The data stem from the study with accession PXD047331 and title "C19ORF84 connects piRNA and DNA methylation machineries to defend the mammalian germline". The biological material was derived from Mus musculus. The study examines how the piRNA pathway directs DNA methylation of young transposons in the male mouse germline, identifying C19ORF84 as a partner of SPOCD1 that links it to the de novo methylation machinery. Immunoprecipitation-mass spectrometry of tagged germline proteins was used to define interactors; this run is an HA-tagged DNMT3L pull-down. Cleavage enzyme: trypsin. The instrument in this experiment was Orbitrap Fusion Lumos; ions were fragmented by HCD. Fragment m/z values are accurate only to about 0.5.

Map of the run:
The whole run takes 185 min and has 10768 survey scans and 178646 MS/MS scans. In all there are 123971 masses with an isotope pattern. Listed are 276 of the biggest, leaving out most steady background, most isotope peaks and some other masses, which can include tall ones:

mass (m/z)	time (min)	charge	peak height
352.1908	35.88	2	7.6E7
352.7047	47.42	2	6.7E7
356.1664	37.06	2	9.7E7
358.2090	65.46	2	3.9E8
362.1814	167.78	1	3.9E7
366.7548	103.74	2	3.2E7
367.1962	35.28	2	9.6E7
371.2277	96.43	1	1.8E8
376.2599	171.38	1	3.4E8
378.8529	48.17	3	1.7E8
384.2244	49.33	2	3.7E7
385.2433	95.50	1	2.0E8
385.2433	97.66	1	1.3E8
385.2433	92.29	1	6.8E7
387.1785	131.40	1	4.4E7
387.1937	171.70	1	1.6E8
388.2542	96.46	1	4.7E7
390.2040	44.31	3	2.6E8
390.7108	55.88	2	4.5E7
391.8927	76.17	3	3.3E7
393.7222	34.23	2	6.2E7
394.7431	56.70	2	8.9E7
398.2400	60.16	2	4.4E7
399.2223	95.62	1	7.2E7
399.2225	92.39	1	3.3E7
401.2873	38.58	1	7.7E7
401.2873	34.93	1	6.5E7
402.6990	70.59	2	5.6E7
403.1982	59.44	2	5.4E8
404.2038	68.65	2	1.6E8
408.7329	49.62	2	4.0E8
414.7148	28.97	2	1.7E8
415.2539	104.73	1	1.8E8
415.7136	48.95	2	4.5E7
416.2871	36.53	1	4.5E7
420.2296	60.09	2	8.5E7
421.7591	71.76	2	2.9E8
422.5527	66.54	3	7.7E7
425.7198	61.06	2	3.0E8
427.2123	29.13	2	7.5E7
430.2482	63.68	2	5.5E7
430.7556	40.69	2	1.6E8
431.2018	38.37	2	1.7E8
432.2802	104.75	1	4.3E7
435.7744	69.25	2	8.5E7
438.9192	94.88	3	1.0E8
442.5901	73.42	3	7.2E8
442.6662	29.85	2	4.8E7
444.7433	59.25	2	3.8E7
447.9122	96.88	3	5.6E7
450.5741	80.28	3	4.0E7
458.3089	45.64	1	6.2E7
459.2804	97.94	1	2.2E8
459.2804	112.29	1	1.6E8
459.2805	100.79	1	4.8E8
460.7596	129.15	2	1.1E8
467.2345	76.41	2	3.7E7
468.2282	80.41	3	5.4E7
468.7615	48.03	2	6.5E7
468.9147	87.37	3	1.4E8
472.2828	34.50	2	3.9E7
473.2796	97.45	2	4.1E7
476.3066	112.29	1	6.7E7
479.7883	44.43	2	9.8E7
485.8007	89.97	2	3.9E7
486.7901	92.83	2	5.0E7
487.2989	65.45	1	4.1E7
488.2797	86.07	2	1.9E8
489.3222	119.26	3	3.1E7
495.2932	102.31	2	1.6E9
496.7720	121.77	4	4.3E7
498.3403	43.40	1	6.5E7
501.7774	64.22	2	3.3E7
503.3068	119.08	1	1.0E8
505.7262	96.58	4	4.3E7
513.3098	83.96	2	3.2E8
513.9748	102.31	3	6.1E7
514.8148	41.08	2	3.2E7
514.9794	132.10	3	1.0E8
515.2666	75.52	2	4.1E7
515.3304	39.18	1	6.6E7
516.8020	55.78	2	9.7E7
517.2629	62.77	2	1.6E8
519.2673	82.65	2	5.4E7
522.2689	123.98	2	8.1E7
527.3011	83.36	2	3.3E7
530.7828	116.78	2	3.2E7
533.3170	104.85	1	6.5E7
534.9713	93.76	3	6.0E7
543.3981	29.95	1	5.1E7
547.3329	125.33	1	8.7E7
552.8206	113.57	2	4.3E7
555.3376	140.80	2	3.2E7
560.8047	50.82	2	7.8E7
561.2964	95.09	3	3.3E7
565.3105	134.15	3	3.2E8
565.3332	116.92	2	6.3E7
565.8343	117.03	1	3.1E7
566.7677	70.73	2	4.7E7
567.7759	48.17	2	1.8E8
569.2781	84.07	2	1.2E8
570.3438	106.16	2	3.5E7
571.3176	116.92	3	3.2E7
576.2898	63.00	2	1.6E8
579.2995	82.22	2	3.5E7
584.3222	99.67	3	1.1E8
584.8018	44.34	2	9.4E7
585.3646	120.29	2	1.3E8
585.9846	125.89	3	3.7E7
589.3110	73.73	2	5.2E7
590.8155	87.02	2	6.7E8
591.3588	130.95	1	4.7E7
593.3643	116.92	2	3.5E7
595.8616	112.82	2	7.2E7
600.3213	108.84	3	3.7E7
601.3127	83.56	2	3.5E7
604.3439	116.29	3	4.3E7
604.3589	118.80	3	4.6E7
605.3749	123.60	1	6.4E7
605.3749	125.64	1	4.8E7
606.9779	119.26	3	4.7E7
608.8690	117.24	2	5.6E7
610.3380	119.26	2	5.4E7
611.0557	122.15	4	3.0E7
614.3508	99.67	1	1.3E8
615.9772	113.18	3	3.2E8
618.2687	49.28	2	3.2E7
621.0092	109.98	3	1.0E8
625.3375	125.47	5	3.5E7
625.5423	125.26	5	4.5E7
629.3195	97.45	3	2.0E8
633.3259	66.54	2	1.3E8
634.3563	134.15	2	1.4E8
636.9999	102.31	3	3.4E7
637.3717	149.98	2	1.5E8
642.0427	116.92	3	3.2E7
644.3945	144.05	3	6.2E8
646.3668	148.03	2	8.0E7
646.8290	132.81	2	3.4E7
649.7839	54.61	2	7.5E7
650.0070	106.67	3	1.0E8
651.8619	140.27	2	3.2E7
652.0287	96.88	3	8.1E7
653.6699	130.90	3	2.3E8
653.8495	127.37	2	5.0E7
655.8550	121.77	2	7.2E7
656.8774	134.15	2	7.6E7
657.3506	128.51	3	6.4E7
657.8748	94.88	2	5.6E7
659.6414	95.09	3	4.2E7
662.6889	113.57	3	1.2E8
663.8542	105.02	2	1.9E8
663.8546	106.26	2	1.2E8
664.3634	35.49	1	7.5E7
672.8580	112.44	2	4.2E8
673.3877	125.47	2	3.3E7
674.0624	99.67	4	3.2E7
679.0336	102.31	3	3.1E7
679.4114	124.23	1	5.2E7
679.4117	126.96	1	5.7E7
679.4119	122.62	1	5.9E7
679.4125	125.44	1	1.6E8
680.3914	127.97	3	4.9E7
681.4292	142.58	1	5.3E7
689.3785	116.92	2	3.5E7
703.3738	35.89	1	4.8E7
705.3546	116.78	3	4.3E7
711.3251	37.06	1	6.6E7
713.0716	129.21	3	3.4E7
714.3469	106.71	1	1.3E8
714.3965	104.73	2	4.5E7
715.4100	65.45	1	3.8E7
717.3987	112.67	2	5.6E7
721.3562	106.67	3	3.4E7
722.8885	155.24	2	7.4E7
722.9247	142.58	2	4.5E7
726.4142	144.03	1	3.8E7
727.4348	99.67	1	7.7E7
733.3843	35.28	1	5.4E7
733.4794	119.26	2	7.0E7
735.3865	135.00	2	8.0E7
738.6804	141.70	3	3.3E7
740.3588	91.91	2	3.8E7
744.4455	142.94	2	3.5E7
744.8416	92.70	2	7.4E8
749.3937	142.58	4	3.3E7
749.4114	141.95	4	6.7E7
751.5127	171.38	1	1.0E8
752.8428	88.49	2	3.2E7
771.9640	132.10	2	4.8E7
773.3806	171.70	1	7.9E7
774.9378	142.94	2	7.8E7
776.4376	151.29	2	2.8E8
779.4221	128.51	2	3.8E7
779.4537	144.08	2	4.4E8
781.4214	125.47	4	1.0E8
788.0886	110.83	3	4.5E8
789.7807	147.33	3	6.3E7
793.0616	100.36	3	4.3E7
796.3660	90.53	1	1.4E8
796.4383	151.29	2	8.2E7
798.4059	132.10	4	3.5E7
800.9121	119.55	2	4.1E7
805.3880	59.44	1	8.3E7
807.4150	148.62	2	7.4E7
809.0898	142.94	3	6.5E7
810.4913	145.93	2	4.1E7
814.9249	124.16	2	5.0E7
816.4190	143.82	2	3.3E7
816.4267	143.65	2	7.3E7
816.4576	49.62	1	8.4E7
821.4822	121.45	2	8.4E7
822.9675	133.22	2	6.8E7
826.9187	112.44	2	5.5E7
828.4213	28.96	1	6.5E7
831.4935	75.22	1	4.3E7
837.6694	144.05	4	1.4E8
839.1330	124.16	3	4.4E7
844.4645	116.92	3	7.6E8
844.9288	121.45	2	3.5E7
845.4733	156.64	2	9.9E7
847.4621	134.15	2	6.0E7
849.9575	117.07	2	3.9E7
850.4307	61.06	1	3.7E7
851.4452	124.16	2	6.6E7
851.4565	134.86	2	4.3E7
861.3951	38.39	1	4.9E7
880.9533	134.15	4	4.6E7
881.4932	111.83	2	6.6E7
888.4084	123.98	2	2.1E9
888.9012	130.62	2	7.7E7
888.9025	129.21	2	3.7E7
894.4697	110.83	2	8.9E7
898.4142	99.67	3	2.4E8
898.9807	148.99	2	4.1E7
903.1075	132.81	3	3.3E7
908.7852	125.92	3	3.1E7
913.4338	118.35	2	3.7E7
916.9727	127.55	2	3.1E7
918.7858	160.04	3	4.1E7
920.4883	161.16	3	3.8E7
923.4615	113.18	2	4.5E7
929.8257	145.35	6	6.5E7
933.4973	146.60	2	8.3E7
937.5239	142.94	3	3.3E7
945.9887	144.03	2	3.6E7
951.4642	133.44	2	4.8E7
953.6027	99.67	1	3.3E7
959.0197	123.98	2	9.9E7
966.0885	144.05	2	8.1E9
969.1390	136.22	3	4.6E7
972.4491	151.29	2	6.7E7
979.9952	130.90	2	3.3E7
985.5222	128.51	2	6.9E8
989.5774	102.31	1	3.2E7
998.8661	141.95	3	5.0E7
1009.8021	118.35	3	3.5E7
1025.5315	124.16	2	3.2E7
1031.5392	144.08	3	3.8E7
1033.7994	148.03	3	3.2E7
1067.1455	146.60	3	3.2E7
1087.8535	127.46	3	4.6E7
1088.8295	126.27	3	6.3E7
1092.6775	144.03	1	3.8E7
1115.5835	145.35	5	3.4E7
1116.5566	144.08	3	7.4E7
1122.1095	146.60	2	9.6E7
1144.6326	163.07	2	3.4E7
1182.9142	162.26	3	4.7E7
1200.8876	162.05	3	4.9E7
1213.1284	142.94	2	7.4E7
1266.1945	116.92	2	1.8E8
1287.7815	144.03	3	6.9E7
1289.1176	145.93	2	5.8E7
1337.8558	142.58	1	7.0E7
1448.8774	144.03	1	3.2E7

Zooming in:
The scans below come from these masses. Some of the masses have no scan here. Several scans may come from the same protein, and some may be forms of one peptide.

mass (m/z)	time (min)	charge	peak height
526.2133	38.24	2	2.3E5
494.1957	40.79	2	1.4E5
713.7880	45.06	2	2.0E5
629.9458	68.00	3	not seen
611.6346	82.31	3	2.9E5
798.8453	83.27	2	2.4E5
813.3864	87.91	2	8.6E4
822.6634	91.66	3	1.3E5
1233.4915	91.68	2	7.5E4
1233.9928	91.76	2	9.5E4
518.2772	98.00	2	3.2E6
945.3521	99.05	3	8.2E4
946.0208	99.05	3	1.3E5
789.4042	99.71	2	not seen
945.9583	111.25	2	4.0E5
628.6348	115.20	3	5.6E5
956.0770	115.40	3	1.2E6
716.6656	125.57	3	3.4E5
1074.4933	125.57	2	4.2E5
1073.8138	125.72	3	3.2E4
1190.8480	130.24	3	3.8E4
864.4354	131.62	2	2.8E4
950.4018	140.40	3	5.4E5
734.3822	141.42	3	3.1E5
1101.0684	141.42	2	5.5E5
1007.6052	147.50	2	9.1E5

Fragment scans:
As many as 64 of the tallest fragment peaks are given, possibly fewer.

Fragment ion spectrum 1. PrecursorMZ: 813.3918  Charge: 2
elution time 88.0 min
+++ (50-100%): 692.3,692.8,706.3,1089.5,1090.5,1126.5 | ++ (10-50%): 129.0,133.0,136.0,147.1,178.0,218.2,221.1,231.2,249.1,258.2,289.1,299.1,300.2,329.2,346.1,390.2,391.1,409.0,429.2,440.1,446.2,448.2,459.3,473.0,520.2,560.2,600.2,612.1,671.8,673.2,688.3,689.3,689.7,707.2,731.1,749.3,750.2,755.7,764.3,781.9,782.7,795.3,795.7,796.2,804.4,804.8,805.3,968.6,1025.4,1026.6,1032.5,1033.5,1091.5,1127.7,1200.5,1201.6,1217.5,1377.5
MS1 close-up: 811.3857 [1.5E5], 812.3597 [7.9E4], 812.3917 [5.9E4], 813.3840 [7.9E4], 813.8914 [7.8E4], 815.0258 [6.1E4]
Identified fragments: 147.1 (y1 +K) | 218.2 (y2 +A) | 346.1 (y3 +Q) | 459.3 (y4 +I) | 560.2 (y5 +T) | 1032.5 (y9) | 1089.5 (y10 +G) | 1217.5 (y11 +Q) | 1377.5 (y12 +C[Carbamidomethyl]) | 689.3 (y12²⁺) | 249.1 (b2 +FT) | 409.0 (b3 +C[Carbamidomethyl]) | 129.0 (y1-H2O) | 1200.5 (y11-NH3) | 231.2 (b2-H2O) | 391.1 (b3-H2O) | 520.2 (b4-NH3) | 221.1 (a2) | 673.2 (b6-H2O or y6) | 804.4 (precursor-H2O²⁺) | 1033.5 (y9+i) | 1090.5 (y10+i)
Proposed peptide: FTC[Carbamidomethyl]QGPM[Oxidation]DITIQAK
Match probability: 0.90
Source protein: a variant or close relative of Slit homolog 2 protein (Slit2, Q9R1B9)

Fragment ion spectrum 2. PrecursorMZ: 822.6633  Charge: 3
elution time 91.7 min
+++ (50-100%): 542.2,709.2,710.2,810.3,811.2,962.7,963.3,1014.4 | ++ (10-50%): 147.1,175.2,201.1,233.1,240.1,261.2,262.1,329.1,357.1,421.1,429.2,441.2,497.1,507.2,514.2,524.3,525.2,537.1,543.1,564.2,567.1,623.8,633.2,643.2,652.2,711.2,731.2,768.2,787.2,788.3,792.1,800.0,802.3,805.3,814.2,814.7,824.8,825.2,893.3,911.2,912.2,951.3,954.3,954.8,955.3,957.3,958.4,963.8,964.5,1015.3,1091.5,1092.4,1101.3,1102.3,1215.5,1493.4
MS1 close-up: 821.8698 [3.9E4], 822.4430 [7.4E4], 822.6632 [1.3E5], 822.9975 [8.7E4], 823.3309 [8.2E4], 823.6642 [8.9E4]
Identified fragments: 175.2 (y1 +R) | 537.1 (y4 +SC[Carbamidomethyl]D) | 652.2 (y5 +D) | 709.2 (y6 +G) | 810.3 (y7 +T) | 957.3 (y8 +F) | 1014.4 (y9 +G) | 1101.3 (y10 +S) | 1215.5 (y11 +N) | 963.3 (y16²⁺) | 201.1 (b2 +LS) | 357.1 (b4 +GV) | 542.2 (b6 +GQ) | 802.3 (b8 +PY) | 1091.5 (b10 +C[Carbamidomethyl]E) | 240.1 (b3-H2O) | 524.3 (b6-H2O) | 525.2 (b6-NH3) | 329.1 (a4) | 514.2 (a6) | 543.1 (b6+i) | 710.2 (y6+i) | 811.2 (y7+i) | 1015.3 (y9+i) | 1092.4 (b10+i) | 1102.3 (y10+i)
Proposed peptide: LSGVGQPYC[Carbamidomethyl]EC[Carbamidomethyl]NSGFTGDSC[Carbamidomethyl]DR
Match probability: 0.99
Source protein: Slit homolog 2 protein (Slit2, Q9R1B9)

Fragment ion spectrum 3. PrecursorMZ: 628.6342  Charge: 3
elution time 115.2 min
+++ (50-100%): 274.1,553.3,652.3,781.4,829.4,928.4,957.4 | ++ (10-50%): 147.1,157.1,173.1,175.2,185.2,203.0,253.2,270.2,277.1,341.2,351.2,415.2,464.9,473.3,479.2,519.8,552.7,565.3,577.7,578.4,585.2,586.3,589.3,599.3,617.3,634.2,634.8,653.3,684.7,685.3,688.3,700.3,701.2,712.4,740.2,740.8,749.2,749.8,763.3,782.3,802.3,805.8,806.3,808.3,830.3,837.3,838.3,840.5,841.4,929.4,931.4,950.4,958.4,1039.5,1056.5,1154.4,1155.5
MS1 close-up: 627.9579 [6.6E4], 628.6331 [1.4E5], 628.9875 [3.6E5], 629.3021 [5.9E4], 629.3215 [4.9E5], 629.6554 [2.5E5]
Identified fragments: 147.1 (y1 +K) | 585.2 (y4 +YQM[Oxidation]) | 837.3 (y6 +N[Deamidated]H) | 950.4 (y7 +L) | 1154.4 (y9 +GF) | 577.7 (y9²⁺) | 634.2 (y10²⁺ +L) | 684.7 (y11²⁺ +T) | 749.2 (y12²⁺ +E) | 806.3 (y13²⁺ +L) | 841.4 (y14²⁺ +A) | 203.0 (b2 +SD) | 274.1 (b3 +A) | 617.3 (b6 +LET) | 277.1 (y2-NH3) | 599.3 (b6-H2O) | 712.4 (b7-H2O) | 175.2 (a2) | 589.3 (a6) | 838.3 (y6+i) | 1155.5 (y9+i)
Proposed peptide: SDALETLGFLN[Deamidated]HYQM[Oxidation]K
Match probability: 0.75
Alternative assignments: SDALETLGFLNHYQ[Deamidated]M[Oxidation]K - 0.20
Source protein: Heterogeneous nuclear ribonucleoprotein L (Hnrnpl, Q8R081)

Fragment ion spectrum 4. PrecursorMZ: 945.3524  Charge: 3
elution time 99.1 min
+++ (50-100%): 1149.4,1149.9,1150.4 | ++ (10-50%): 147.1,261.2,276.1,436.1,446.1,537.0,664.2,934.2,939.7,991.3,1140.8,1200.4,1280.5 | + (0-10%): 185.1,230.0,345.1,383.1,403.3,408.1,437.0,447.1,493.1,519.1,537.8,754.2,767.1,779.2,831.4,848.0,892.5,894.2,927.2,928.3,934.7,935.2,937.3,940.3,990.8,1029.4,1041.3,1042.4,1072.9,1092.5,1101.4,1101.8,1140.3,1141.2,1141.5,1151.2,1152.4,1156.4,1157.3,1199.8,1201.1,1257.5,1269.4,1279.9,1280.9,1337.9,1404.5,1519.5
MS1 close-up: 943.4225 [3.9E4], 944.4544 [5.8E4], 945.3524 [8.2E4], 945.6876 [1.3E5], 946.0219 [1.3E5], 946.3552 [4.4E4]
Identified fragments: 147.1 (y1 +K) | 261.2 (y2 +N) | 664.2 (y5 +C[Carbamidomethyl]QD) | 779.2 (y6 +D) | 894.2 (y7 +D) | 1041.3 (y8 +F) | 1156.4 (y9 +D) | 1269.4 (y10 +I) | 934.2 (y15²⁺) | 991.3 (y16²⁺ +I) | 1072.9 (y17²⁺ +Y) | 1149.9 (y19²⁺ +PG) | 1200.4 (y20²⁺ +T) | 1280.5 (y21²⁺ +C[Carbamidomethyl]) | 276.1 (b2 +C[Carbamidomethyl]D) | 436.1 (b3 +C[Carbamidomethyl]) | 537.0 (b4 +T) | 519.1 (b4-H2O) | 408.1 (a3) | 1140.8 (y19-H2O²⁺ or y19-NH3²⁺) | 939.7 (precursor-H2O³⁺) | 437.0 (b3+i) | 1042.4 (y8+i) | 1157.3 (y9+i)
Proposed peptide: C[Carbamidomethyl]DC[Carbamidomethyl]TPGYIGEHC[Carbamidomethyl]DIDFDDC[Carbamidomethyl]QDNK
Match probability: 0.99
Source protein: Slit homolog 2 protein (Slit2, Q9R1B9)

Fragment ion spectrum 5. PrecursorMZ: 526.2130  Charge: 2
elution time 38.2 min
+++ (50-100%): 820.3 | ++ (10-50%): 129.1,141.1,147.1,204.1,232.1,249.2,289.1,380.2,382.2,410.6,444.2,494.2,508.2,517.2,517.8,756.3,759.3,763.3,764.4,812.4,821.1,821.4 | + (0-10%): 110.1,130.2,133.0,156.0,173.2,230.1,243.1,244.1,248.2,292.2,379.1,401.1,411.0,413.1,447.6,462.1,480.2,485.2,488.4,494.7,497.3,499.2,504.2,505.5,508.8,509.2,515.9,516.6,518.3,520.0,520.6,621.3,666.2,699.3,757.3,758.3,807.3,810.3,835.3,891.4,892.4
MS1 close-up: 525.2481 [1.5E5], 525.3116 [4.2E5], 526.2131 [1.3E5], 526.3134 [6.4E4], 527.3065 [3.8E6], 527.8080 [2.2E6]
Identified fragments: 147.1 (y1 +K) | 480.2 (y4 +M[Oxidation]AD) | 666.2 (y6 +GE) | 763.3 (y7 +P) | 382.2 (y7²⁺) | 820.3 (y8 +G) | 410.6 (y8²⁺) | 891.4 (y9 +A) | 232.1 (b2 +C[Carbamidomethyl]A) | 289.1 (b3 +G) | 129.1 (y1-H2O) | 244.1 (y2-H2O) | 462.1 (y4-H2O) | 133.0 (a1) | 204.1 (a2) | 517.2 (precursor-H2O²⁺) | 764.4 (y7+i) | 821.1 (y8+i) | 892.4 (y9+i)
Proposed peptide: C[Carbamidomethyl]AGPGEM[Oxidation]ADK
Match probability: 0.99
Source protein: Slit homolog 2 protein (Slit2, Q9R1B9)

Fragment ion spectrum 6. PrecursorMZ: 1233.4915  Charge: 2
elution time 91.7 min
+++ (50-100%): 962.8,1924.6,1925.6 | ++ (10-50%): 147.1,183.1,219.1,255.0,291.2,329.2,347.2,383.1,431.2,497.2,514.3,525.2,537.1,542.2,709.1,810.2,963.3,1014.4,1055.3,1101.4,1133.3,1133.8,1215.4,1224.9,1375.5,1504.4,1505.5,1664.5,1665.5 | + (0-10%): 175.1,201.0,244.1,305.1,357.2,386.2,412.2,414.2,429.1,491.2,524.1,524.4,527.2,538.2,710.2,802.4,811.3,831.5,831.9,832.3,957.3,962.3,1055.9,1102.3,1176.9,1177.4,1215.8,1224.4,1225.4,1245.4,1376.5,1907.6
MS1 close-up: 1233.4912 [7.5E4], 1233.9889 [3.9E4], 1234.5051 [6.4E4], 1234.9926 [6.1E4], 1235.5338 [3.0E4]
The same neutral mass as scan 2, in a different charge state and at about the same time. Shared peaks include that scan's y4, y6, y7, y8, y9, y10, y11 and y16²⁺.
Identified fragments: 175.1 (y1 +R) | 537.1 (y4 +SC[Carbamidomethyl]D) | 709.1 (y6 +GD) | 810.2 (y7 +T) | 957.3 (y8 +F) | 1014.4 (y9 +G) | 1101.4 (y10 +S) | 1215.4 (y11 +N) | 1375.5 (y12 +C[Carbamidomethyl]) | 1504.4 (y13 +E) | 1664.5 (y14 +C[Carbamidomethyl]) | 1924.6 (y16 +PY) | 962.8 (y16²⁺) | 1055.3 (y18²⁺ +GQ) | 1133.3 (y20²⁺ +GV) | 1176.9 (y21²⁺ +S) | 201.0 (b2 +LS) | 357.2 (b4 +GV) | 414.2 (b5 +G) | 542.2 (b6 +Q) | 802.4 (b8 +PY) | 962.3 (b9 +C[Carbamidomethyl]) | 1907.6 (y16-NH3) | 183.1 (b2-H2O) | 524.1 (b6-H2O) | 525.2 (b6-NH3) | 329.2 (a4) | 386.2 (a5) | 514.3 (a6) | 1224.4 (precursor-H2O²⁺) | 538.2 (y4+i) | 710.2 (y6+i) | 811.3 (y7+i) | 1102.3 (y10+i) | 1376.5 (y12+i) | 1505.5 (y13+i) | 1665.5 (y14+i) | 1925.6 (y16+i)
Proposed peptide: LSGVGQPYC[Carbamidomethyl]EC[Carbamidomethyl]NSGFTGDSC[Carbamidomethyl]DR
Match probability: 0.99
Source protein: Slit homolog 2 protein (Slit2, Q9R1B9)

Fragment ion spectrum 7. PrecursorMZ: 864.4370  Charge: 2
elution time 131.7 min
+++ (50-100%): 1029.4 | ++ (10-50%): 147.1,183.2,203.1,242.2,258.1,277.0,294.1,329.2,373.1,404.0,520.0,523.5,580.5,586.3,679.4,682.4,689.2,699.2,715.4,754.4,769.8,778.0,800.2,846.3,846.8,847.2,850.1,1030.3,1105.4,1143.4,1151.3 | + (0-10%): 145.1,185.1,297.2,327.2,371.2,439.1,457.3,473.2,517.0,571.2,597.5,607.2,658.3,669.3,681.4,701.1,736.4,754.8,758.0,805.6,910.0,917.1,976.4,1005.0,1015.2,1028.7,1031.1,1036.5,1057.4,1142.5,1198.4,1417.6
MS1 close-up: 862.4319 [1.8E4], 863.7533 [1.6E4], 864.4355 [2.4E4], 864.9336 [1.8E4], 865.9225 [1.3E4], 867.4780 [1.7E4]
Identified fragments: -
Proposed peptide: none found

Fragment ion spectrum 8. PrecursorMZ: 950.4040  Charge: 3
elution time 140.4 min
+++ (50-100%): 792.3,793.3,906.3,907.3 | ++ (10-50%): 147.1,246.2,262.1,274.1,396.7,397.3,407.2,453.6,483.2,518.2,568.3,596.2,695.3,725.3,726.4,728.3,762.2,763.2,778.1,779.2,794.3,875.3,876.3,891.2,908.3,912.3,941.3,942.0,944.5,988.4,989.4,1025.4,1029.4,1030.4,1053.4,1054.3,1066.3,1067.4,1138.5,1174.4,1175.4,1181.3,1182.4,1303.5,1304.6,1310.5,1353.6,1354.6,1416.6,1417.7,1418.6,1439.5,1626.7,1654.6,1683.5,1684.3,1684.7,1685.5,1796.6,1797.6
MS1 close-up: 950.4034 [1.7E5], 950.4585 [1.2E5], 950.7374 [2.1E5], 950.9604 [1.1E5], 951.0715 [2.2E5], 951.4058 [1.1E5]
Identified fragments: 147.1 (y1 +K) | 407.2 (y3 +M[Oxidation]I) | 695.3 (y5 +C[Carbamidomethyl]Q) | 792.3 (y6 +P) | 396.7 (y6²⁺) | 1053.4 (y8 +FN) | 1353.6 (y23²⁺) | 793.3 (b8) | 397.3 (b8²⁺) | 1066.3 (b10 +LC[Carbamidomethyl]) | 1181.3 (b11 +D) | 1310.5 (b12 +E) | 1439.5 (b13 +E) | 1683.5 (b15 +ED) | 1796.6 (b16 +L) | 518.2 (y4-NH3) | 453.6 (b9²⁺ or y7²⁺) | 906.3 (y7 or b9) | 1029.4 (b18²⁺ or y16²⁺) | 944.5 (precursor-H2O³⁺) | 794.3 (b8+i) | 1054.3 (y8+i) | 1067.4 (b10+i) | 1182.4 (b11+i) | 1684.3 (b15+i) | 1797.6 (b16+i)
Proposed peptide: C[Pyro-carbamidomethyl]LEGHGGVLC[Carbamidomethyl]DEEEDLFNPC[Carbamidomethyl]QM[Oxidation]IK
Match probability: 0.80
Alternative assignments: anything else - 0.20
Source protein: Slit homolog 2 protein (Slit2, Q9R1B9), if the peptide is right

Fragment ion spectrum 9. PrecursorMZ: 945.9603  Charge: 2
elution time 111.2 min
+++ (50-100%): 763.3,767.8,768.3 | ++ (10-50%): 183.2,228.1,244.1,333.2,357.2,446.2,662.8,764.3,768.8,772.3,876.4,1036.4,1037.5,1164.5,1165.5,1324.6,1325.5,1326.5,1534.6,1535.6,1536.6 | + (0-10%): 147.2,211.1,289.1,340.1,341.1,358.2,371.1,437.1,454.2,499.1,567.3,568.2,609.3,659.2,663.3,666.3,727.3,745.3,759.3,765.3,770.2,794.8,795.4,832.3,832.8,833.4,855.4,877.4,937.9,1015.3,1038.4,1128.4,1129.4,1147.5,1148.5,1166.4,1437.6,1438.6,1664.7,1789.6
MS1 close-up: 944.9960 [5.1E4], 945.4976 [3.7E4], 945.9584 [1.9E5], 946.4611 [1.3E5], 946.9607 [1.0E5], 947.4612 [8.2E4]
Identified fragments: 147.2 (y1 +K) | 333.2 (y3 +GE) | 446.2 (y4 +L) | 609.3 (y5 +Y) | 666.3 (y6 +G) | 763.3 (y7 +P) | 876.4 (y8 +L) | 1036.4 (y9 +C[Carbamidomethyl]) | 1164.5 (y10 +Q) | 1324.6 (y11 +C[Carbamidomethyl]) | 662.8 (y11²⁺) | 1437.6 (y12 +I) | 1534.6 (y13 +P) | 768.3 (y13²⁺) | 832.8 (y14²⁺ +E) | 228.1 (b2 +IN) | 357.2 (b3 +E) | 454.2 (b4 +P) | 567.3 (b5 +I) | 727.3 (b6 +C[Carbamidomethyl]) | 855.4 (b7 +Q) | 1015.3 (b8 +C[Carbamidomethyl]) | 1128.4 (b9 +L) | 745.3 (y7-H2O) | 1147.5 (y10-NH3) | 211.1 (b2-NH3) | 340.1 (b3-NH3) | 437.1 (b4-NH3) | 358.2 (b3+i) | 764.3 (y7+i) | 877.4 (y8+i) | 1037.5 (y9+i) | 1129.4 (b9+i) | 1148.5 (y10-NH3+i) | 1165.5 (y10+i) | 1325.5 (y11+i) | 1438.6 (y12+i) | 1535.6 (y13+i)
Proposed peptide: INEPIC[Carbamidomethyl]QC[Carbamidomethyl]LPGYLGEK
Match probability: 0.99
Source protein: Slit homolog 2 protein (Slit2, Q9R1B9)

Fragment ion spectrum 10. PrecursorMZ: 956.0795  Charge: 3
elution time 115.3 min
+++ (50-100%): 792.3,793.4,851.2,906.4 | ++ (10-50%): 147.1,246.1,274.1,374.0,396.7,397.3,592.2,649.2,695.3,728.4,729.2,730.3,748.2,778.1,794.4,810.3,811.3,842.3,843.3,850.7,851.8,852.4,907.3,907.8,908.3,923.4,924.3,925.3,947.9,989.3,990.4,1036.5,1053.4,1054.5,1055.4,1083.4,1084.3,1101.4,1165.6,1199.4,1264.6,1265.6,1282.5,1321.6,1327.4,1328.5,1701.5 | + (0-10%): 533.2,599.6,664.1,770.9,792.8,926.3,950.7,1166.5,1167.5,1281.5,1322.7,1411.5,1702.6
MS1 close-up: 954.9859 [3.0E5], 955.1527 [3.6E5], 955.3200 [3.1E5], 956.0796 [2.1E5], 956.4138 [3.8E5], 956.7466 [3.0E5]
Identified fragments: 147.1 (y1 +K) | 695.3 (y5) | 792.3 (y6 +P) | 906.4 (y7 +N) | 1053.4 (y8 +F) | 1281.5 (y10 +DL) | 274.1 (b2 +C[Carbamidomethyl]L) | 810.3 (b8) | 923.4 (b9 +L) | 1083.4 (b10 +C[Carbamidomethyl]) | 1327.4 (b12 +DE) | 664.1 (b12²⁺) | 728.4 (b13²⁺ +E) | 851.2 (b15²⁺ +ED) | 907.8 (b16²⁺ +L) | 1036.5 (y8-NH3) | 246.1 (a2) | 396.7 (y6²⁺ or b8-H2O²⁺) | 907.3 (y7+i) | 924.3 (b9+i) | 1054.5 (y8+i) | 1328.5 (b12+i)
Proposed peptide: C[Carbamidomethyl]LEGHGGVLC[Carbamidomethyl]DEEEDLFNPC[Carbamidomethyl]QM[Oxidation]IK
Match probability: 0.99
Source protein: Slit homolog 2 protein (Slit2, Q9R1B9)

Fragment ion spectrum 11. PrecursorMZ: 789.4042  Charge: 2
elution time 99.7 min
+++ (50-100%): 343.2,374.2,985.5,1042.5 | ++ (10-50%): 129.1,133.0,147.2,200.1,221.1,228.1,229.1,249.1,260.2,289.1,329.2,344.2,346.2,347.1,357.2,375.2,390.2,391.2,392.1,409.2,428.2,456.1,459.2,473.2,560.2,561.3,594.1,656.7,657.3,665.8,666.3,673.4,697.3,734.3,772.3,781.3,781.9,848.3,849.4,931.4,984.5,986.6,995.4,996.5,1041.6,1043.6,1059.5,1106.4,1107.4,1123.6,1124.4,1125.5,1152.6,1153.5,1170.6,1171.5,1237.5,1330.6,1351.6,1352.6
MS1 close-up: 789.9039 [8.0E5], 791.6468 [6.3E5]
Identified fragments: 147.2 (y1 +K) | 346.2 (y3 +QA) | 459.2 (y4 +I) | 560.2 (y5 +T) | 673.4 (y6 +I) | 984.5 (y9 +PVD) | 1041.6 (y10 +G) | 249.1 (b2 +FT) | 409.2 (b3 +C[Carbamidomethyl]) | 594.1 (b5 +QG) | 129.1 (y1-H2O) | 200.1 (y2-H2O) | 329.2 (y3-NH3) | 1152.6 (y11-NH3) | 391.2 (b3-H2O) | 772.3 (b7-H2O) | 221.1 (a2)
Proposed peptide: FTC[Carbamidomethyl]QGPVDITIQAK
Match probability: 0.99
Source protein: Slit homolog 2 protein (Slit2, Q9R1B9)

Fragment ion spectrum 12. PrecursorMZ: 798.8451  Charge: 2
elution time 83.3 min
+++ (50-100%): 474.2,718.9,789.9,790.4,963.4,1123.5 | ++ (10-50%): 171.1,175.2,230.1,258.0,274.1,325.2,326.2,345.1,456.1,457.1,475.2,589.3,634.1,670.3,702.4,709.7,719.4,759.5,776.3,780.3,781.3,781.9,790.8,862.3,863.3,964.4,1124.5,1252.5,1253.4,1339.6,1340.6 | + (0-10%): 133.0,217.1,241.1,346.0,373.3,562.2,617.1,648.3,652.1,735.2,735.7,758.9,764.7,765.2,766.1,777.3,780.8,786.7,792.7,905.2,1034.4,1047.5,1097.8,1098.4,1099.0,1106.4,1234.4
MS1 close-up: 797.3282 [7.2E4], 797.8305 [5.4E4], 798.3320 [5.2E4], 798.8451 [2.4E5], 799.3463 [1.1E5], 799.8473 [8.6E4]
Identified fragments: 175.2 (y1 +R) | 274.1 (y2 +V) | 373.3 (y3 +V) | 474.2 (y4 +T) | 589.3 (y5 +D) | 702.4 (y6 +L) | 862.3 (y7 +C[Carbamidomethyl]) | 963.4 (y8 +T) | 1123.5 (y9 +C[Carbamidomethyl]) | 562.2 (y9²⁺) | 1252.5 (y10 +E) | 1339.6 (y11 +S) | 670.3 (y11²⁺) | 718.9 (y12²⁺ +P) | 258.0 (b2 +C[Carbamidomethyl]P) | 345.1 (b3 +S) | 634.1 (b5 +EC[Carbamidomethyl]) | 735.2 (b6 +T) | 1106.4 (y9-NH3) | 1234.4 (y10-H2O) | 709.7 (y12-H2O²⁺) | 241.1 (b2-NH3) | 456.1 (b4-H2O) | 617.1 (b5-NH3) | 133.0 (a1) | 230.1 (a2) | 789.9 (precursor-H2O²⁺) | 475.2 (y4+i) | 863.3 (y7+i) | 964.4 (y8+i) | 1124.5 (y9+i) | 1253.4 (y10+i) | 1340.6 (y11+i)
Proposed peptide: C[Carbamidomethyl]PSEC[Carbamidomethyl]TC[Carbamidomethyl]LDTVVR
Match probability: 0.99
Source protein: Slit homolog 2 protein (Slit2, Q9R1B9)

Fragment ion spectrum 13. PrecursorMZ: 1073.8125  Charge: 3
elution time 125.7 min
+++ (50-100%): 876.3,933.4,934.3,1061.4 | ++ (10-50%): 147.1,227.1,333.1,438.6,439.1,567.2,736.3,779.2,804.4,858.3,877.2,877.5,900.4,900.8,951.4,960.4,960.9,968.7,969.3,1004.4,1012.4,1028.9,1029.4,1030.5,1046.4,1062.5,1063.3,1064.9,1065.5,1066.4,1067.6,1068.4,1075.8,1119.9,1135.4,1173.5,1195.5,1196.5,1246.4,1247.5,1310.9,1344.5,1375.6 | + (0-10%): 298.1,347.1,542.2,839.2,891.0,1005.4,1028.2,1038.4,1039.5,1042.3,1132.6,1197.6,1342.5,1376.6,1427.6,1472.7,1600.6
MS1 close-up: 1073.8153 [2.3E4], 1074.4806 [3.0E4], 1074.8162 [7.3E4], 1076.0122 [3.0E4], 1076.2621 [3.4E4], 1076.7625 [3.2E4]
Identified fragments: 333.1 (y3 +SAR) | 567.2 (y5 +SF) | 779.2 (y7 +PD) | 876.3 (y8 +P) | 438.6 (y8²⁺) | 933.4 (y9 +G) | 1004.4 (y10 +A) | 1061.4 (y11 +G) | 1132.6 (y12 +A) | 1246.4 (y14 +GG) | 227.1 (b2 +IL) | 298.1 (b3 +A) | 839.2 (b8) | 1066.4 (b10 +NL) | 1195.5 (b11 +E) | 1342.5 (b12 +F) | 1600.6 (b14 +EE) | 1310.9 (y25-H2O²⁺) | 858.3 (b15²⁺ or y8-H2O) | 1375.6 (y15 or y26-H2O²⁺) | 877.2 (y8+i) | 934.3 (y9+i) | 1005.4 (y10+i) | 1067.6 (b10+i) | 1196.5 (b11+i) | 1247.5 (y14+i)
Proposed peptide: ILAPGEEENLEFEEDEEGGAGAGPPDSFSAR
Match probability: 0.99
Source protein: Axin interactor, dorsalization-associated protein (Aida, Q8C4Q6)

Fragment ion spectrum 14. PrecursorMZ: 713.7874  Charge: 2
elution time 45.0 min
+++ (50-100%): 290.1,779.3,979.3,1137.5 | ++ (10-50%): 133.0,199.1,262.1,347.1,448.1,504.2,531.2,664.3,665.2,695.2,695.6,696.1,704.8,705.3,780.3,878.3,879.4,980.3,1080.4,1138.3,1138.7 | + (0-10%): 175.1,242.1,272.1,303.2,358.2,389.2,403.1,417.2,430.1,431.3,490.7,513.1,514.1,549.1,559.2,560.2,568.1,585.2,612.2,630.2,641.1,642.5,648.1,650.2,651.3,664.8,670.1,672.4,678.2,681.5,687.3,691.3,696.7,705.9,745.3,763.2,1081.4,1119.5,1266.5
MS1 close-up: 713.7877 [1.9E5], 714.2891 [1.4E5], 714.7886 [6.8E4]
Identified fragments: 175.1 (y1 +R) | 303.2 (y2 +Q) | 417.2 (y3 +N) | 504.2 (y4 +S) | 664.3 (y5 +C[Carbamidomethyl]) | 779.3 (y6 +D) | 878.3 (y7 +V) | 979.3 (y8 +T) | 1080.4 (y9 +T) | 1137.5 (y10 +G) | 1266.5 (y11 +E) | 290.1 (b2 +C[Carbamidomethyl]E) | 347.1 (b3 +G) | 448.1 (b4 +T) | 549.1 (b5 +T) | 648.1 (b6 +V) | 763.2 (b7 +D) | 1119.5 (y10-H2O) | 272.1 (b2-H2O) | 430.1 (b4-H2O) | 531.2 (b5-H2O) | 630.2 (b6-H2O) | 745.3 (b7-H2O) | 133.0 (a1) | 262.1 (a2) | 704.8 (precursor-H2O²⁺) | 780.3 (y6+i) | 879.4 (y7+i) | 980.3 (y8+i) | 1081.4 (y9+i) | 1138.3 (y10+i)
Proposed peptide: C[Carbamidomethyl]EGTTVDC[Carbamidomethyl]SNQR
Match probability: 0.99
Source protein: Slit homolog 2 protein (Slit2, Q9R1B9)

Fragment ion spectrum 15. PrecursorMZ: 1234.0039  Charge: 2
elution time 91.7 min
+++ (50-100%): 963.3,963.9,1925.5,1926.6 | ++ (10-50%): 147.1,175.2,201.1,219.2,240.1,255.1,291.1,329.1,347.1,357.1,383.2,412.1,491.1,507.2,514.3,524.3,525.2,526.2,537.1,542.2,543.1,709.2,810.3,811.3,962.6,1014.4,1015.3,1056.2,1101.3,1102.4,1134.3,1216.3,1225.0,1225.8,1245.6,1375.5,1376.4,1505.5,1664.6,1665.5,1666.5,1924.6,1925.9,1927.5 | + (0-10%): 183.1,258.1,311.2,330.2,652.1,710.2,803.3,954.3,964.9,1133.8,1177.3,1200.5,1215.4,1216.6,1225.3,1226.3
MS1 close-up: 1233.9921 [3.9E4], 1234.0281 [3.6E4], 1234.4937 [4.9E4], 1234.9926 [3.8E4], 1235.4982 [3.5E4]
Compared with scan 6, the neutral mass is about 1.02 Da heavier. Recurring here: that scan's b6, y1, y4, y6, y7, y9, y10 and y21²⁺.
Identified fragments: 175.2 (y1 +R) | 537.1 (y4 +SC[Carbamidomethyl]D) | 652.1 (y5 +D) | 709.2 (y6 +G) | 810.3 (y7 +T) | 1014.4 (y9 +GF) | 1101.3 (y10 +S) | 1216.3 (y11 +N[Deamidated]) | 1376.4 (y12 +C[Carbamidomethyl]) | 1505.5 (y13 +E) | 1665.5 (y14 +C[Carbamidomethyl]) | 1925.5 (y16 +PY) | 963.3 (y16²⁺) | 1133.8 (y20²⁺) | 1177.3 (y21²⁺ +S) | 201.1 (b2 +LS) | 258.1 (b3 +G) | 357.1 (b4 +V) | 542.2 (b6 +GQ) | 954.3 (y16-H2O²⁺) | 183.1 (b2-H2O) | 240.1 (b3-H2O) | 524.3 (b6-H2O) | 525.2 (b6-NH3) | 329.1 (a4) | 514.3 (a6) | 1225.0 (precursor-H2O²⁺) | 543.1 (b6+i) | 710.2 (y6+i) | 1666.5 (y14+i)
Proposed peptide: LSGVGQPYC[Carbamidomethyl]EC[Carbamidomethyl]N[Deamidated]SGFTGDSC[Carbamidomethyl]DR
Match probability: 0.85
Alternative assignments: anything else - 0.15
Source protein: Slit homolog 2 protein (Slit2, Q9R1B9)

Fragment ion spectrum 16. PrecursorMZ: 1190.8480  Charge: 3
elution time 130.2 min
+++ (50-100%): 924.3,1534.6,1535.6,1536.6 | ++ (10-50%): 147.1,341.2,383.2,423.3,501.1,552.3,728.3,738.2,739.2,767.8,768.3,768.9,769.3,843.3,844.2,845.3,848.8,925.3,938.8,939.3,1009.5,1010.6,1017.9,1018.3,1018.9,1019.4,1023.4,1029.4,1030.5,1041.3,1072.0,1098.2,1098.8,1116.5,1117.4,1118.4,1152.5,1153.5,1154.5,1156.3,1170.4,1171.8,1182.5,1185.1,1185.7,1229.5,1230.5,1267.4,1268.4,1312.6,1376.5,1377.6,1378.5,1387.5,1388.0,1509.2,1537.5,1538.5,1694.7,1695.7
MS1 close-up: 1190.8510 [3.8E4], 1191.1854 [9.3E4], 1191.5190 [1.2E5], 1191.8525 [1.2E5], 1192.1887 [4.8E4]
Identified fragments: 147.1 (y1 +K) | 552.3 (y4 +EFE) | 341.2 (y5²⁺ +E) | 738.2 (y6 +G) | 924.3 (y7 +W) | 1023.4 (y8 +V) | 1267.4 (y10 +DE) | 1534.6 (y13 +PGL) | 767.8 (y13²⁺) | 1694.7 (y14 +C[Carbamidomethyl]) | 1018.3 (y17²⁺ +PNE) | 1098.2 (y18²⁺ +C[Carbamidomethyl]) | 1171.8 (y19²⁺ +M[Oxidation]) | 728.3 (b6) | 843.3 (b7 +D) | 1029.4 (b8 +W) | 1116.5 (b9 +S) | 1229.5 (b10 +L) | 1376.5 (b11 +M[Oxidation]) | 939.3 (b15²⁺) | 1152.5 (y9 or b19²⁺) | 1185.1 (precursor-H2O³⁺) | 844.2 (b7+i) | 925.3 (y7+i) | 1030.5 (b8+i) | 1117.4 (b9+i) | 1268.4 (y10+i)
Proposed peptide: RVETNQDWSLM[Oxidation]C[Carbamidomethyl]PNEC[Carbamidomethyl]PGLDEVWGEEFEK
Match probability: 0.99
Source protein: Ribonucleoside-diphosphate reductase large subunit (Rrm1, P07742)

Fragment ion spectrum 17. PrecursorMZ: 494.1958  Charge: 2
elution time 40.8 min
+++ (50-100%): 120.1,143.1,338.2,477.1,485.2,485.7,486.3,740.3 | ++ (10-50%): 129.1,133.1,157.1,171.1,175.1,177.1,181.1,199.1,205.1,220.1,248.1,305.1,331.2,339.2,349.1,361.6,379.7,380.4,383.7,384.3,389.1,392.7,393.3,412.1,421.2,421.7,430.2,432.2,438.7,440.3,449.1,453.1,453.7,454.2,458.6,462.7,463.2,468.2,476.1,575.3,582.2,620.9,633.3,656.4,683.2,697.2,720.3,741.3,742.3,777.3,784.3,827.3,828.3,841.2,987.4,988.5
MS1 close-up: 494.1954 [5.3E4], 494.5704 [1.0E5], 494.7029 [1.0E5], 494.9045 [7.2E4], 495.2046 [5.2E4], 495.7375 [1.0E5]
Identified fragments: 175.1 (y1 +R) | 338.2 (y2 +Y) | 453.1 (y3 +D) | 582.2 (y4 +E) | 683.2 (y5 +T) | 740.3 (y6 +G) | 827.3 (y7 +S) | 248.1 (b2 +C[Carbamidomethyl]S) | 305.1 (b3 +G) | 157.1 (y1-H2O) | 133.1 (a1) | 220.1 (a2) | 485.2 (precursor-H2O²⁺) | 741.3 (y6+i) | 828.3 (y7+i)
Proposed peptide: C[Carbamidomethyl]SGTEDYR
Match probability: 0.99
Source protein: Slit homolog 2 protein (Slit2, Q9R1B9)

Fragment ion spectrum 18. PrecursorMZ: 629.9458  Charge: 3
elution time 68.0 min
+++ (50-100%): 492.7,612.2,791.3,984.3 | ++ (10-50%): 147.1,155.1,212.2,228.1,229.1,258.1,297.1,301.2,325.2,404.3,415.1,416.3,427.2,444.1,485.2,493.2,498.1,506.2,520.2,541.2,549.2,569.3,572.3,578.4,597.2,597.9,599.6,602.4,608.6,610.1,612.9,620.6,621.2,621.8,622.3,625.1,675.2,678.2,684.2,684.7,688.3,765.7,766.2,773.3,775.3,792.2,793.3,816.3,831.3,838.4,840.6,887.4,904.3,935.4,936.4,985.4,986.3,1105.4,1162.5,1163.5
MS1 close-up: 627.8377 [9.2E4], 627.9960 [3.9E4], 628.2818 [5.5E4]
Identified fragments: 147.1 (y1 +K) | 444.1 (y3 +C[Carbamidomethyl]H) | 541.2 (y4 +P) | 887.4 (y7 +GC[Carbamidomethyl]E) | 984.3 (y8 +P) | 492.7 (y8²⁺) | 549.2 (y9²⁺ +L) | 684.7 (y12²⁺ +TGI) | 520.2 (b4) | 621.2 (b5 +T) | 678.2 (b6 +G) | 791.3 (b7 +I) | 904.3 (b8 +L) | 427.2 (y3-NH3) | 773.3 (b7-H2O) | 792.2 (b7+i) | 985.4 (y8+i)
Proposed peptide: M[Oxidation]PM[Oxidation]QTGILPGC[Carbamidomethyl]EPC[Carbamidomethyl]HK
Match probability: 0.99
Source protein: Slit homolog 2 protein (Slit2, Q9R1B9)

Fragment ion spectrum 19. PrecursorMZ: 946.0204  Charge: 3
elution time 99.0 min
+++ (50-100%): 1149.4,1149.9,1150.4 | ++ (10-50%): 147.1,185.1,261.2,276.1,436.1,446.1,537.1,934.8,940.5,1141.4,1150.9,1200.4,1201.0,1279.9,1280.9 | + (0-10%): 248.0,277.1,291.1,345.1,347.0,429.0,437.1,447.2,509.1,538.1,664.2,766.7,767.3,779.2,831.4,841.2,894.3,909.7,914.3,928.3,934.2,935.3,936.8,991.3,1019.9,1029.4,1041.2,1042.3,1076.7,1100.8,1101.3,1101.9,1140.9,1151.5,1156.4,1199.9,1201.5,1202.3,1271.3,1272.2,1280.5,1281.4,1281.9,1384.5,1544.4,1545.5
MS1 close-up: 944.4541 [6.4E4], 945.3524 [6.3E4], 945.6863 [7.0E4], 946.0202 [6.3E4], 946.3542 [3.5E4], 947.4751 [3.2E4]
Identified fragments: 147.1 (y1 +K) | 261.2 (y2 +N) | 664.2 (y5 +C[Carbamidomethyl]QD) | 779.2 (y6 +D) | 894.3 (y7 +D) | 1156.4 (y9 +DF) | 1384.5 (y11 +DI) | 841.2 (y13²⁺ +HC[Carbamidomethyl]) | 934.8 (y15²⁺ +GE) | 1100.8 (y18²⁺ +GYI) | 1149.9 (y19²⁺ +P) | 1200.4 (y20²⁺ +T) | 1279.9 (y21²⁺ +C[Carbamidomethyl]) | 276.1 (b2 +C[Carbamidomethyl]D) | 436.1 (b3 +C[Carbamidomethyl]) | 537.1 (b4 +T) | 248.0 (a2) | 437.1 (b3+i)
Proposed peptide: C[Carbamidomethyl]DC[Carbamidomethyl]TPGYIGEHC[Carbamidomethyl]DIDFDDC[Carbamidomethyl]QDNK picked at isotope +2
Match probability: 0.99
Source protein: Slit homolog 2 protein (Slit2, Q9R1B9)

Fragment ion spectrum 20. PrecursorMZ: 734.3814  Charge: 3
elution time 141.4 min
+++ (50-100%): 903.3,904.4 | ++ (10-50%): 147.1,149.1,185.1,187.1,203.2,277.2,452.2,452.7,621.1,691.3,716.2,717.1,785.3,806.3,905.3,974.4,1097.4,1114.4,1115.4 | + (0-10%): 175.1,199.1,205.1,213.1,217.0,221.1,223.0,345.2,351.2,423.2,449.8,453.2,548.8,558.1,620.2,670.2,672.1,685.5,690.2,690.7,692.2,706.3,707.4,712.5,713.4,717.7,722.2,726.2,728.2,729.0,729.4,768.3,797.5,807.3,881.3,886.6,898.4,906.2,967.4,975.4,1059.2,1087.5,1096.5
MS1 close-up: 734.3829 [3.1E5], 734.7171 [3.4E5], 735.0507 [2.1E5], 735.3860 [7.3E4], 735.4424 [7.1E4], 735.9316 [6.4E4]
Identified fragments: 175.1 (y1 +R) | 345.2 (y3 +GL) | 620.2 (y5 +FQ) | 691.3 (y6 +A) | 806.3 (y7 +D) | 903.3 (y8 +P) | 452.2 (y8²⁺) | 974.4 (y9 +A) | 1087.5 (y10 +L) | 785.3 (b7) | 898.4 (b8 +I) | 449.8 (b8²⁺) | 1114.4 (b10 +SE) | 768.3 (b7-NH3) | 881.3 (b8-NH3) | 967.4 (b9-H2O) | 1097.4 (b10-NH3) | 548.8 (b10-H2O²⁺) | 807.3 (y7+i) | 904.4 (y8+i) | 975.4 (y9+i) | 1115.4 (b10+i)
Proposed peptide: LDLSNNQISELAPDAFQGLR
Match probability: 0.99
Source protein: Slit homolog 2 protein (Slit2, Q9R1B9)

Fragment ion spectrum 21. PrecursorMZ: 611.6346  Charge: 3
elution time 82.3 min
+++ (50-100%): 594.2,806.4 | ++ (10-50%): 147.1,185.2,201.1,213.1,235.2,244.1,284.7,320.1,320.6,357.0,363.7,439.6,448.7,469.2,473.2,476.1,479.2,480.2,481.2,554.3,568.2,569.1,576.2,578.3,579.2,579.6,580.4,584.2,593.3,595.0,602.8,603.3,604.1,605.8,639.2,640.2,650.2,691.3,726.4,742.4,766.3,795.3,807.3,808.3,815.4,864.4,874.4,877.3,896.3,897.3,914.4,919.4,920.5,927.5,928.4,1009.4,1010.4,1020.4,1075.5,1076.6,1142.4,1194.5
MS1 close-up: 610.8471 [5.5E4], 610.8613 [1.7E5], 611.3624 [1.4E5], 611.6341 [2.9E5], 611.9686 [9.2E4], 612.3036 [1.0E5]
Identified fragments: 147.1 (y1 +K) | 479.2 (y4 +M[Oxidation]AN) | 578.3 (y5 +V) | 691.3 (y6 +I) | 806.4 (y7 +D) | 919.4 (y8 +L) | 1020.4 (y9 +T) | 554.3 (y10²⁺ +S) | 1194.5 (y11 +S) | 469.2 (b4) | 235.2 (b4²⁺) | 568.2 (b5 +V) | 284.7 (b5²⁺) | 639.2 (b6 +A) | 320.1 (b6²⁺) | 726.4 (b7 +S) | 363.7 (b7²⁺) | 914.4 (b9 +ST) | 1142.4 (b11 +LD) | 244.1 (y2-NH3) | 795.3 (b8-H2O) | 896.3 (b9-H2O) | 448.7 (b9-H2O²⁺) | 1009.4 (b10-H2O) | 742.4 (b14-H2O²⁺) | 605.8 (precursor-H2O³⁺) | 579.2 (y5+i) | 640.2 (b6+i) | 807.3 (y7+i) | 897.3 (b9-H2O+i) | 920.5 (y8+i) | 1010.4 (b10-H2O+i)
Proposed peptide: HSPM[Oxidation]VASSTLDIVM[Oxidation]ANK
Match probability: 0.99
Source protein: Ribonucleoside-diphosphate reductase large subunit (Rrm1, P07742)

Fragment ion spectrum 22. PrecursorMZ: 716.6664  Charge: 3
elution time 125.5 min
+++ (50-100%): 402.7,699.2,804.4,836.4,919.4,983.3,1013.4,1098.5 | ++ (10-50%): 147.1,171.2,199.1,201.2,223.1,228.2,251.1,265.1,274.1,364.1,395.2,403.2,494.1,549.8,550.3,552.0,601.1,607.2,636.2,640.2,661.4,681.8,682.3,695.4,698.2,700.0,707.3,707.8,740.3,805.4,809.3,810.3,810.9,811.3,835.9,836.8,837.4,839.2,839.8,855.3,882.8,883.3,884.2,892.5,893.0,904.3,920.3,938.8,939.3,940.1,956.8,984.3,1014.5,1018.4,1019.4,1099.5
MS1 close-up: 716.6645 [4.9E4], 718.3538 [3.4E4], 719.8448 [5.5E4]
Identified fragments: 147.1 (y1 +K) | 395.2 (y3 +TM[Oxidation]) | 636.2 (y5 +QI) | 707.3 (y6 +A) | 804.4 (y7 +P) | 402.7 (y7²⁺) | 919.4 (y8 +D) | 274.1 (b2 +LC[Carbamidomethyl]) | 494.1 (b4 +YG) | 607.2 (b5 +L) | 983.3 (b8 +NM[Oxidation]D) | 1018.4 (y9 or y17²⁺) | 805.4 (y7+i) | 920.3 (y8+i) | 984.3 (b8+i)
Proposed peptide: LC[Carbamidomethyl]YGLNM[Oxidation]DFVDPAQITM[Oxidation]K
Match probability: 0.99
Source protein: Ribonucleoside-diphosphate reductase large subunit (Rrm1, P07742)

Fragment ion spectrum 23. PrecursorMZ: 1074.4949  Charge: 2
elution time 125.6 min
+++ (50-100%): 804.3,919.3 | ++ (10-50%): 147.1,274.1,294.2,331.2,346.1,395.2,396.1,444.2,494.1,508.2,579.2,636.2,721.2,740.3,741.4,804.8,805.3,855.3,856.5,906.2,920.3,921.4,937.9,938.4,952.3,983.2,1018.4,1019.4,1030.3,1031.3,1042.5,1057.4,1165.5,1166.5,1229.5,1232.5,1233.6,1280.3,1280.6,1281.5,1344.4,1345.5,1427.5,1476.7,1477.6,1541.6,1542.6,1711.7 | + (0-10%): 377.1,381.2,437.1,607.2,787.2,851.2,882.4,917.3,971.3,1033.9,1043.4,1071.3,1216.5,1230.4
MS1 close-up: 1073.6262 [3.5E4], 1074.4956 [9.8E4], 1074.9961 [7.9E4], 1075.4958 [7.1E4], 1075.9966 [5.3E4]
The same neutral mass as scan 22, in a different charge state and at about the same time. The peaks in common include that scan's b4, b5, b8, y1, y3, y5, y7 and y8.
Identified fragments: 147.1 (y1 +K) | 294.2 (y2 +M[Oxidation]) | 395.2 (y3 +T) | 508.2 (y4 +I) | 636.2 (y5 +Q) | 804.3 (y7 +PA) | 919.3 (y8 +D) | 1018.4 (y9 +V) | 1165.5 (y10 +F) | 1280.6 (y11 +D) | 1427.5 (y12 +M[Oxidation]) | 1541.6 (y13 +N) | 1711.7 (y15 +GL) | 938.4 (y16²⁺ +Y) | 274.1 (b2 +LC[Carbamidomethyl]) | 437.1 (b3 +Y) | 494.1 (b4 +G) | 607.2 (b5 +L) | 721.2 (b6 +N) | 983.2 (b8 +M[Oxidation]D) | 1229.5 (b10 +FV) | 1344.4 (b11 +D) | 377.1 (y3-H2O) | 787.2 (y7-NH3) | 851.2 (b7-NH3) | 579.2 (a5) | 396.1 (y3+i) | 920.3 (y8+i) | 1019.4 (y9+i) | 1166.5 (y10+i) | 1230.4 (b10+i) | 1542.6 (y13+i)
Proposed peptide: LC[Carbamidomethyl]YGLNM[Oxidation]DFVDPAQITM[Oxidation]K
Match probability: 0.99
Source protein: Ribonucleoside-diphosphate reductase large subunit (Rrm1, P07742)

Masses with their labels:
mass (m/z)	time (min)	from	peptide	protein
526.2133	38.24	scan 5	C[Carbamidomethyl]AGPGEM[Oxidation]ADK	Slit2
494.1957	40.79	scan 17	C[Carbamidomethyl]SGTEDYR	Slit2
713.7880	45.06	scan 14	C[Carbamidomethyl]EGTTVDC[Carbamidomethyl]SNQR	Slit2
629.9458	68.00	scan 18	M[Oxidation]PM[Oxidation]QTGILPGC[Carbamidomethyl]EPC[Carbamidomethyl]HK	Slit2
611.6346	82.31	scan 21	HSPM[Oxidation]VASSTLDIVM[Oxidation]ANK	Rrm1
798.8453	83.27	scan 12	C[Carbamidomethyl]PSEC[Carbamidomethyl]TC[Carbamidomethyl]LDTVVR	Slit2
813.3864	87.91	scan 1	FTC[Carbamidomethyl]QGPM[Oxidation]DITIQAK	a variant or close relative of Slit2
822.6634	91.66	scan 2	LSGVGQPYC[Carbamidomethyl]EC[Carbamidomethyl]NSGFTGDSC[Carbamidomethyl]DR	Slit2
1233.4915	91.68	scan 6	LSGVGQPYC[Carbamidomethyl]EC[Carbamidomethyl]NSGFTGDSC[Carbamidomethyl]DR	Slit2
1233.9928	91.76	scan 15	LSGVGQPYC[Carbamidomethyl]EC[Carbamidomethyl]N[Deamidated]SGFTGDSC[Carbamidomethyl]DR	Slit2
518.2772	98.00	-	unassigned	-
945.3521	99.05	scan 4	C[Carbamidomethyl]DC[Carbamidomethyl]TPGYIGEHC[Carbamidomethyl]DIDFDDC[Carbamidomethyl]QDNK	Slit2
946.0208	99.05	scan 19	C[Carbamidomethyl]DC[Carbamidomethyl]TPGYIGEHC[Carbamidomethyl]DIDFDDC[Carbamidomethyl]QDNK picked at isotope +2	Slit2
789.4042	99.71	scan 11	FTC[Carbamidomethyl]QGPVDITIQAK	Slit2
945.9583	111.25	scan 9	INEPIC[Carbamidomethyl]QC[Carbamidomethyl]LPGYLGEK	Slit2
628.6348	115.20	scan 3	SDALETLGFLN[Deamidated]HYQM[Oxidation]K (site uncertain)	Hnrnpl
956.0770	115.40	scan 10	C[Carbamidomethyl]LEGHGGVLC[Carbamidomethyl]DEEEDLFNPC[Carbamidomethyl]QM[Oxidation]IK	Slit2
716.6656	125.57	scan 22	LC[Carbamidomethyl]YGLNM[Oxidation]DFVDPAQITM[Oxidation]K	Rrm1
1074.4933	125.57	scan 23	LC[Carbamidomethyl]YGLNM[Oxidation]DFVDPAQITM[Oxidation]K	Rrm1
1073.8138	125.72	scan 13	ILAPGEEENLEFEEDEEGGAGAGPPDSFSAR	Aida
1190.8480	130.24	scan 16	RVETNQDWSLM[Oxidation]C[Carbamidomethyl]PNEC[Carbamidomethyl]PGLDEVWGEEFEK	Rrm1
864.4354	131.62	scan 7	unassigned	-
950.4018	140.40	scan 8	C[Pyro-carbamidomethyl]LEGHGGVLC[Carbamidomethyl]DEEEDLFNPC[Carbamidomethyl]QM[Oxidation]IK (uncertain)	Slit2, if the peptide is right
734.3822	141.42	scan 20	LDLSNNQISELAPDAFQGLR	Slit2
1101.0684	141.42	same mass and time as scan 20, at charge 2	LDLSNNQISELAPDAFQGLR	Slit2
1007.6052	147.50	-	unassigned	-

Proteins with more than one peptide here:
- Scans 1, 2, 4, 5, 6, 9, 10, 11, 12, 14, 15, 17, 18, 19 and 20: 12 peptides of Slit homolog 2 protein (Slit2, Q9R1B9) or of its close relatives. Scan 8 may belong here too.
- Scans 16, 21, 22 and 23: 3 peptides of Ribonucleoside-diphosphate reductase large subunit (Rrm1, P07742). These scans cover residues 25-42, 112-128 and 341-369 of its 792 residues.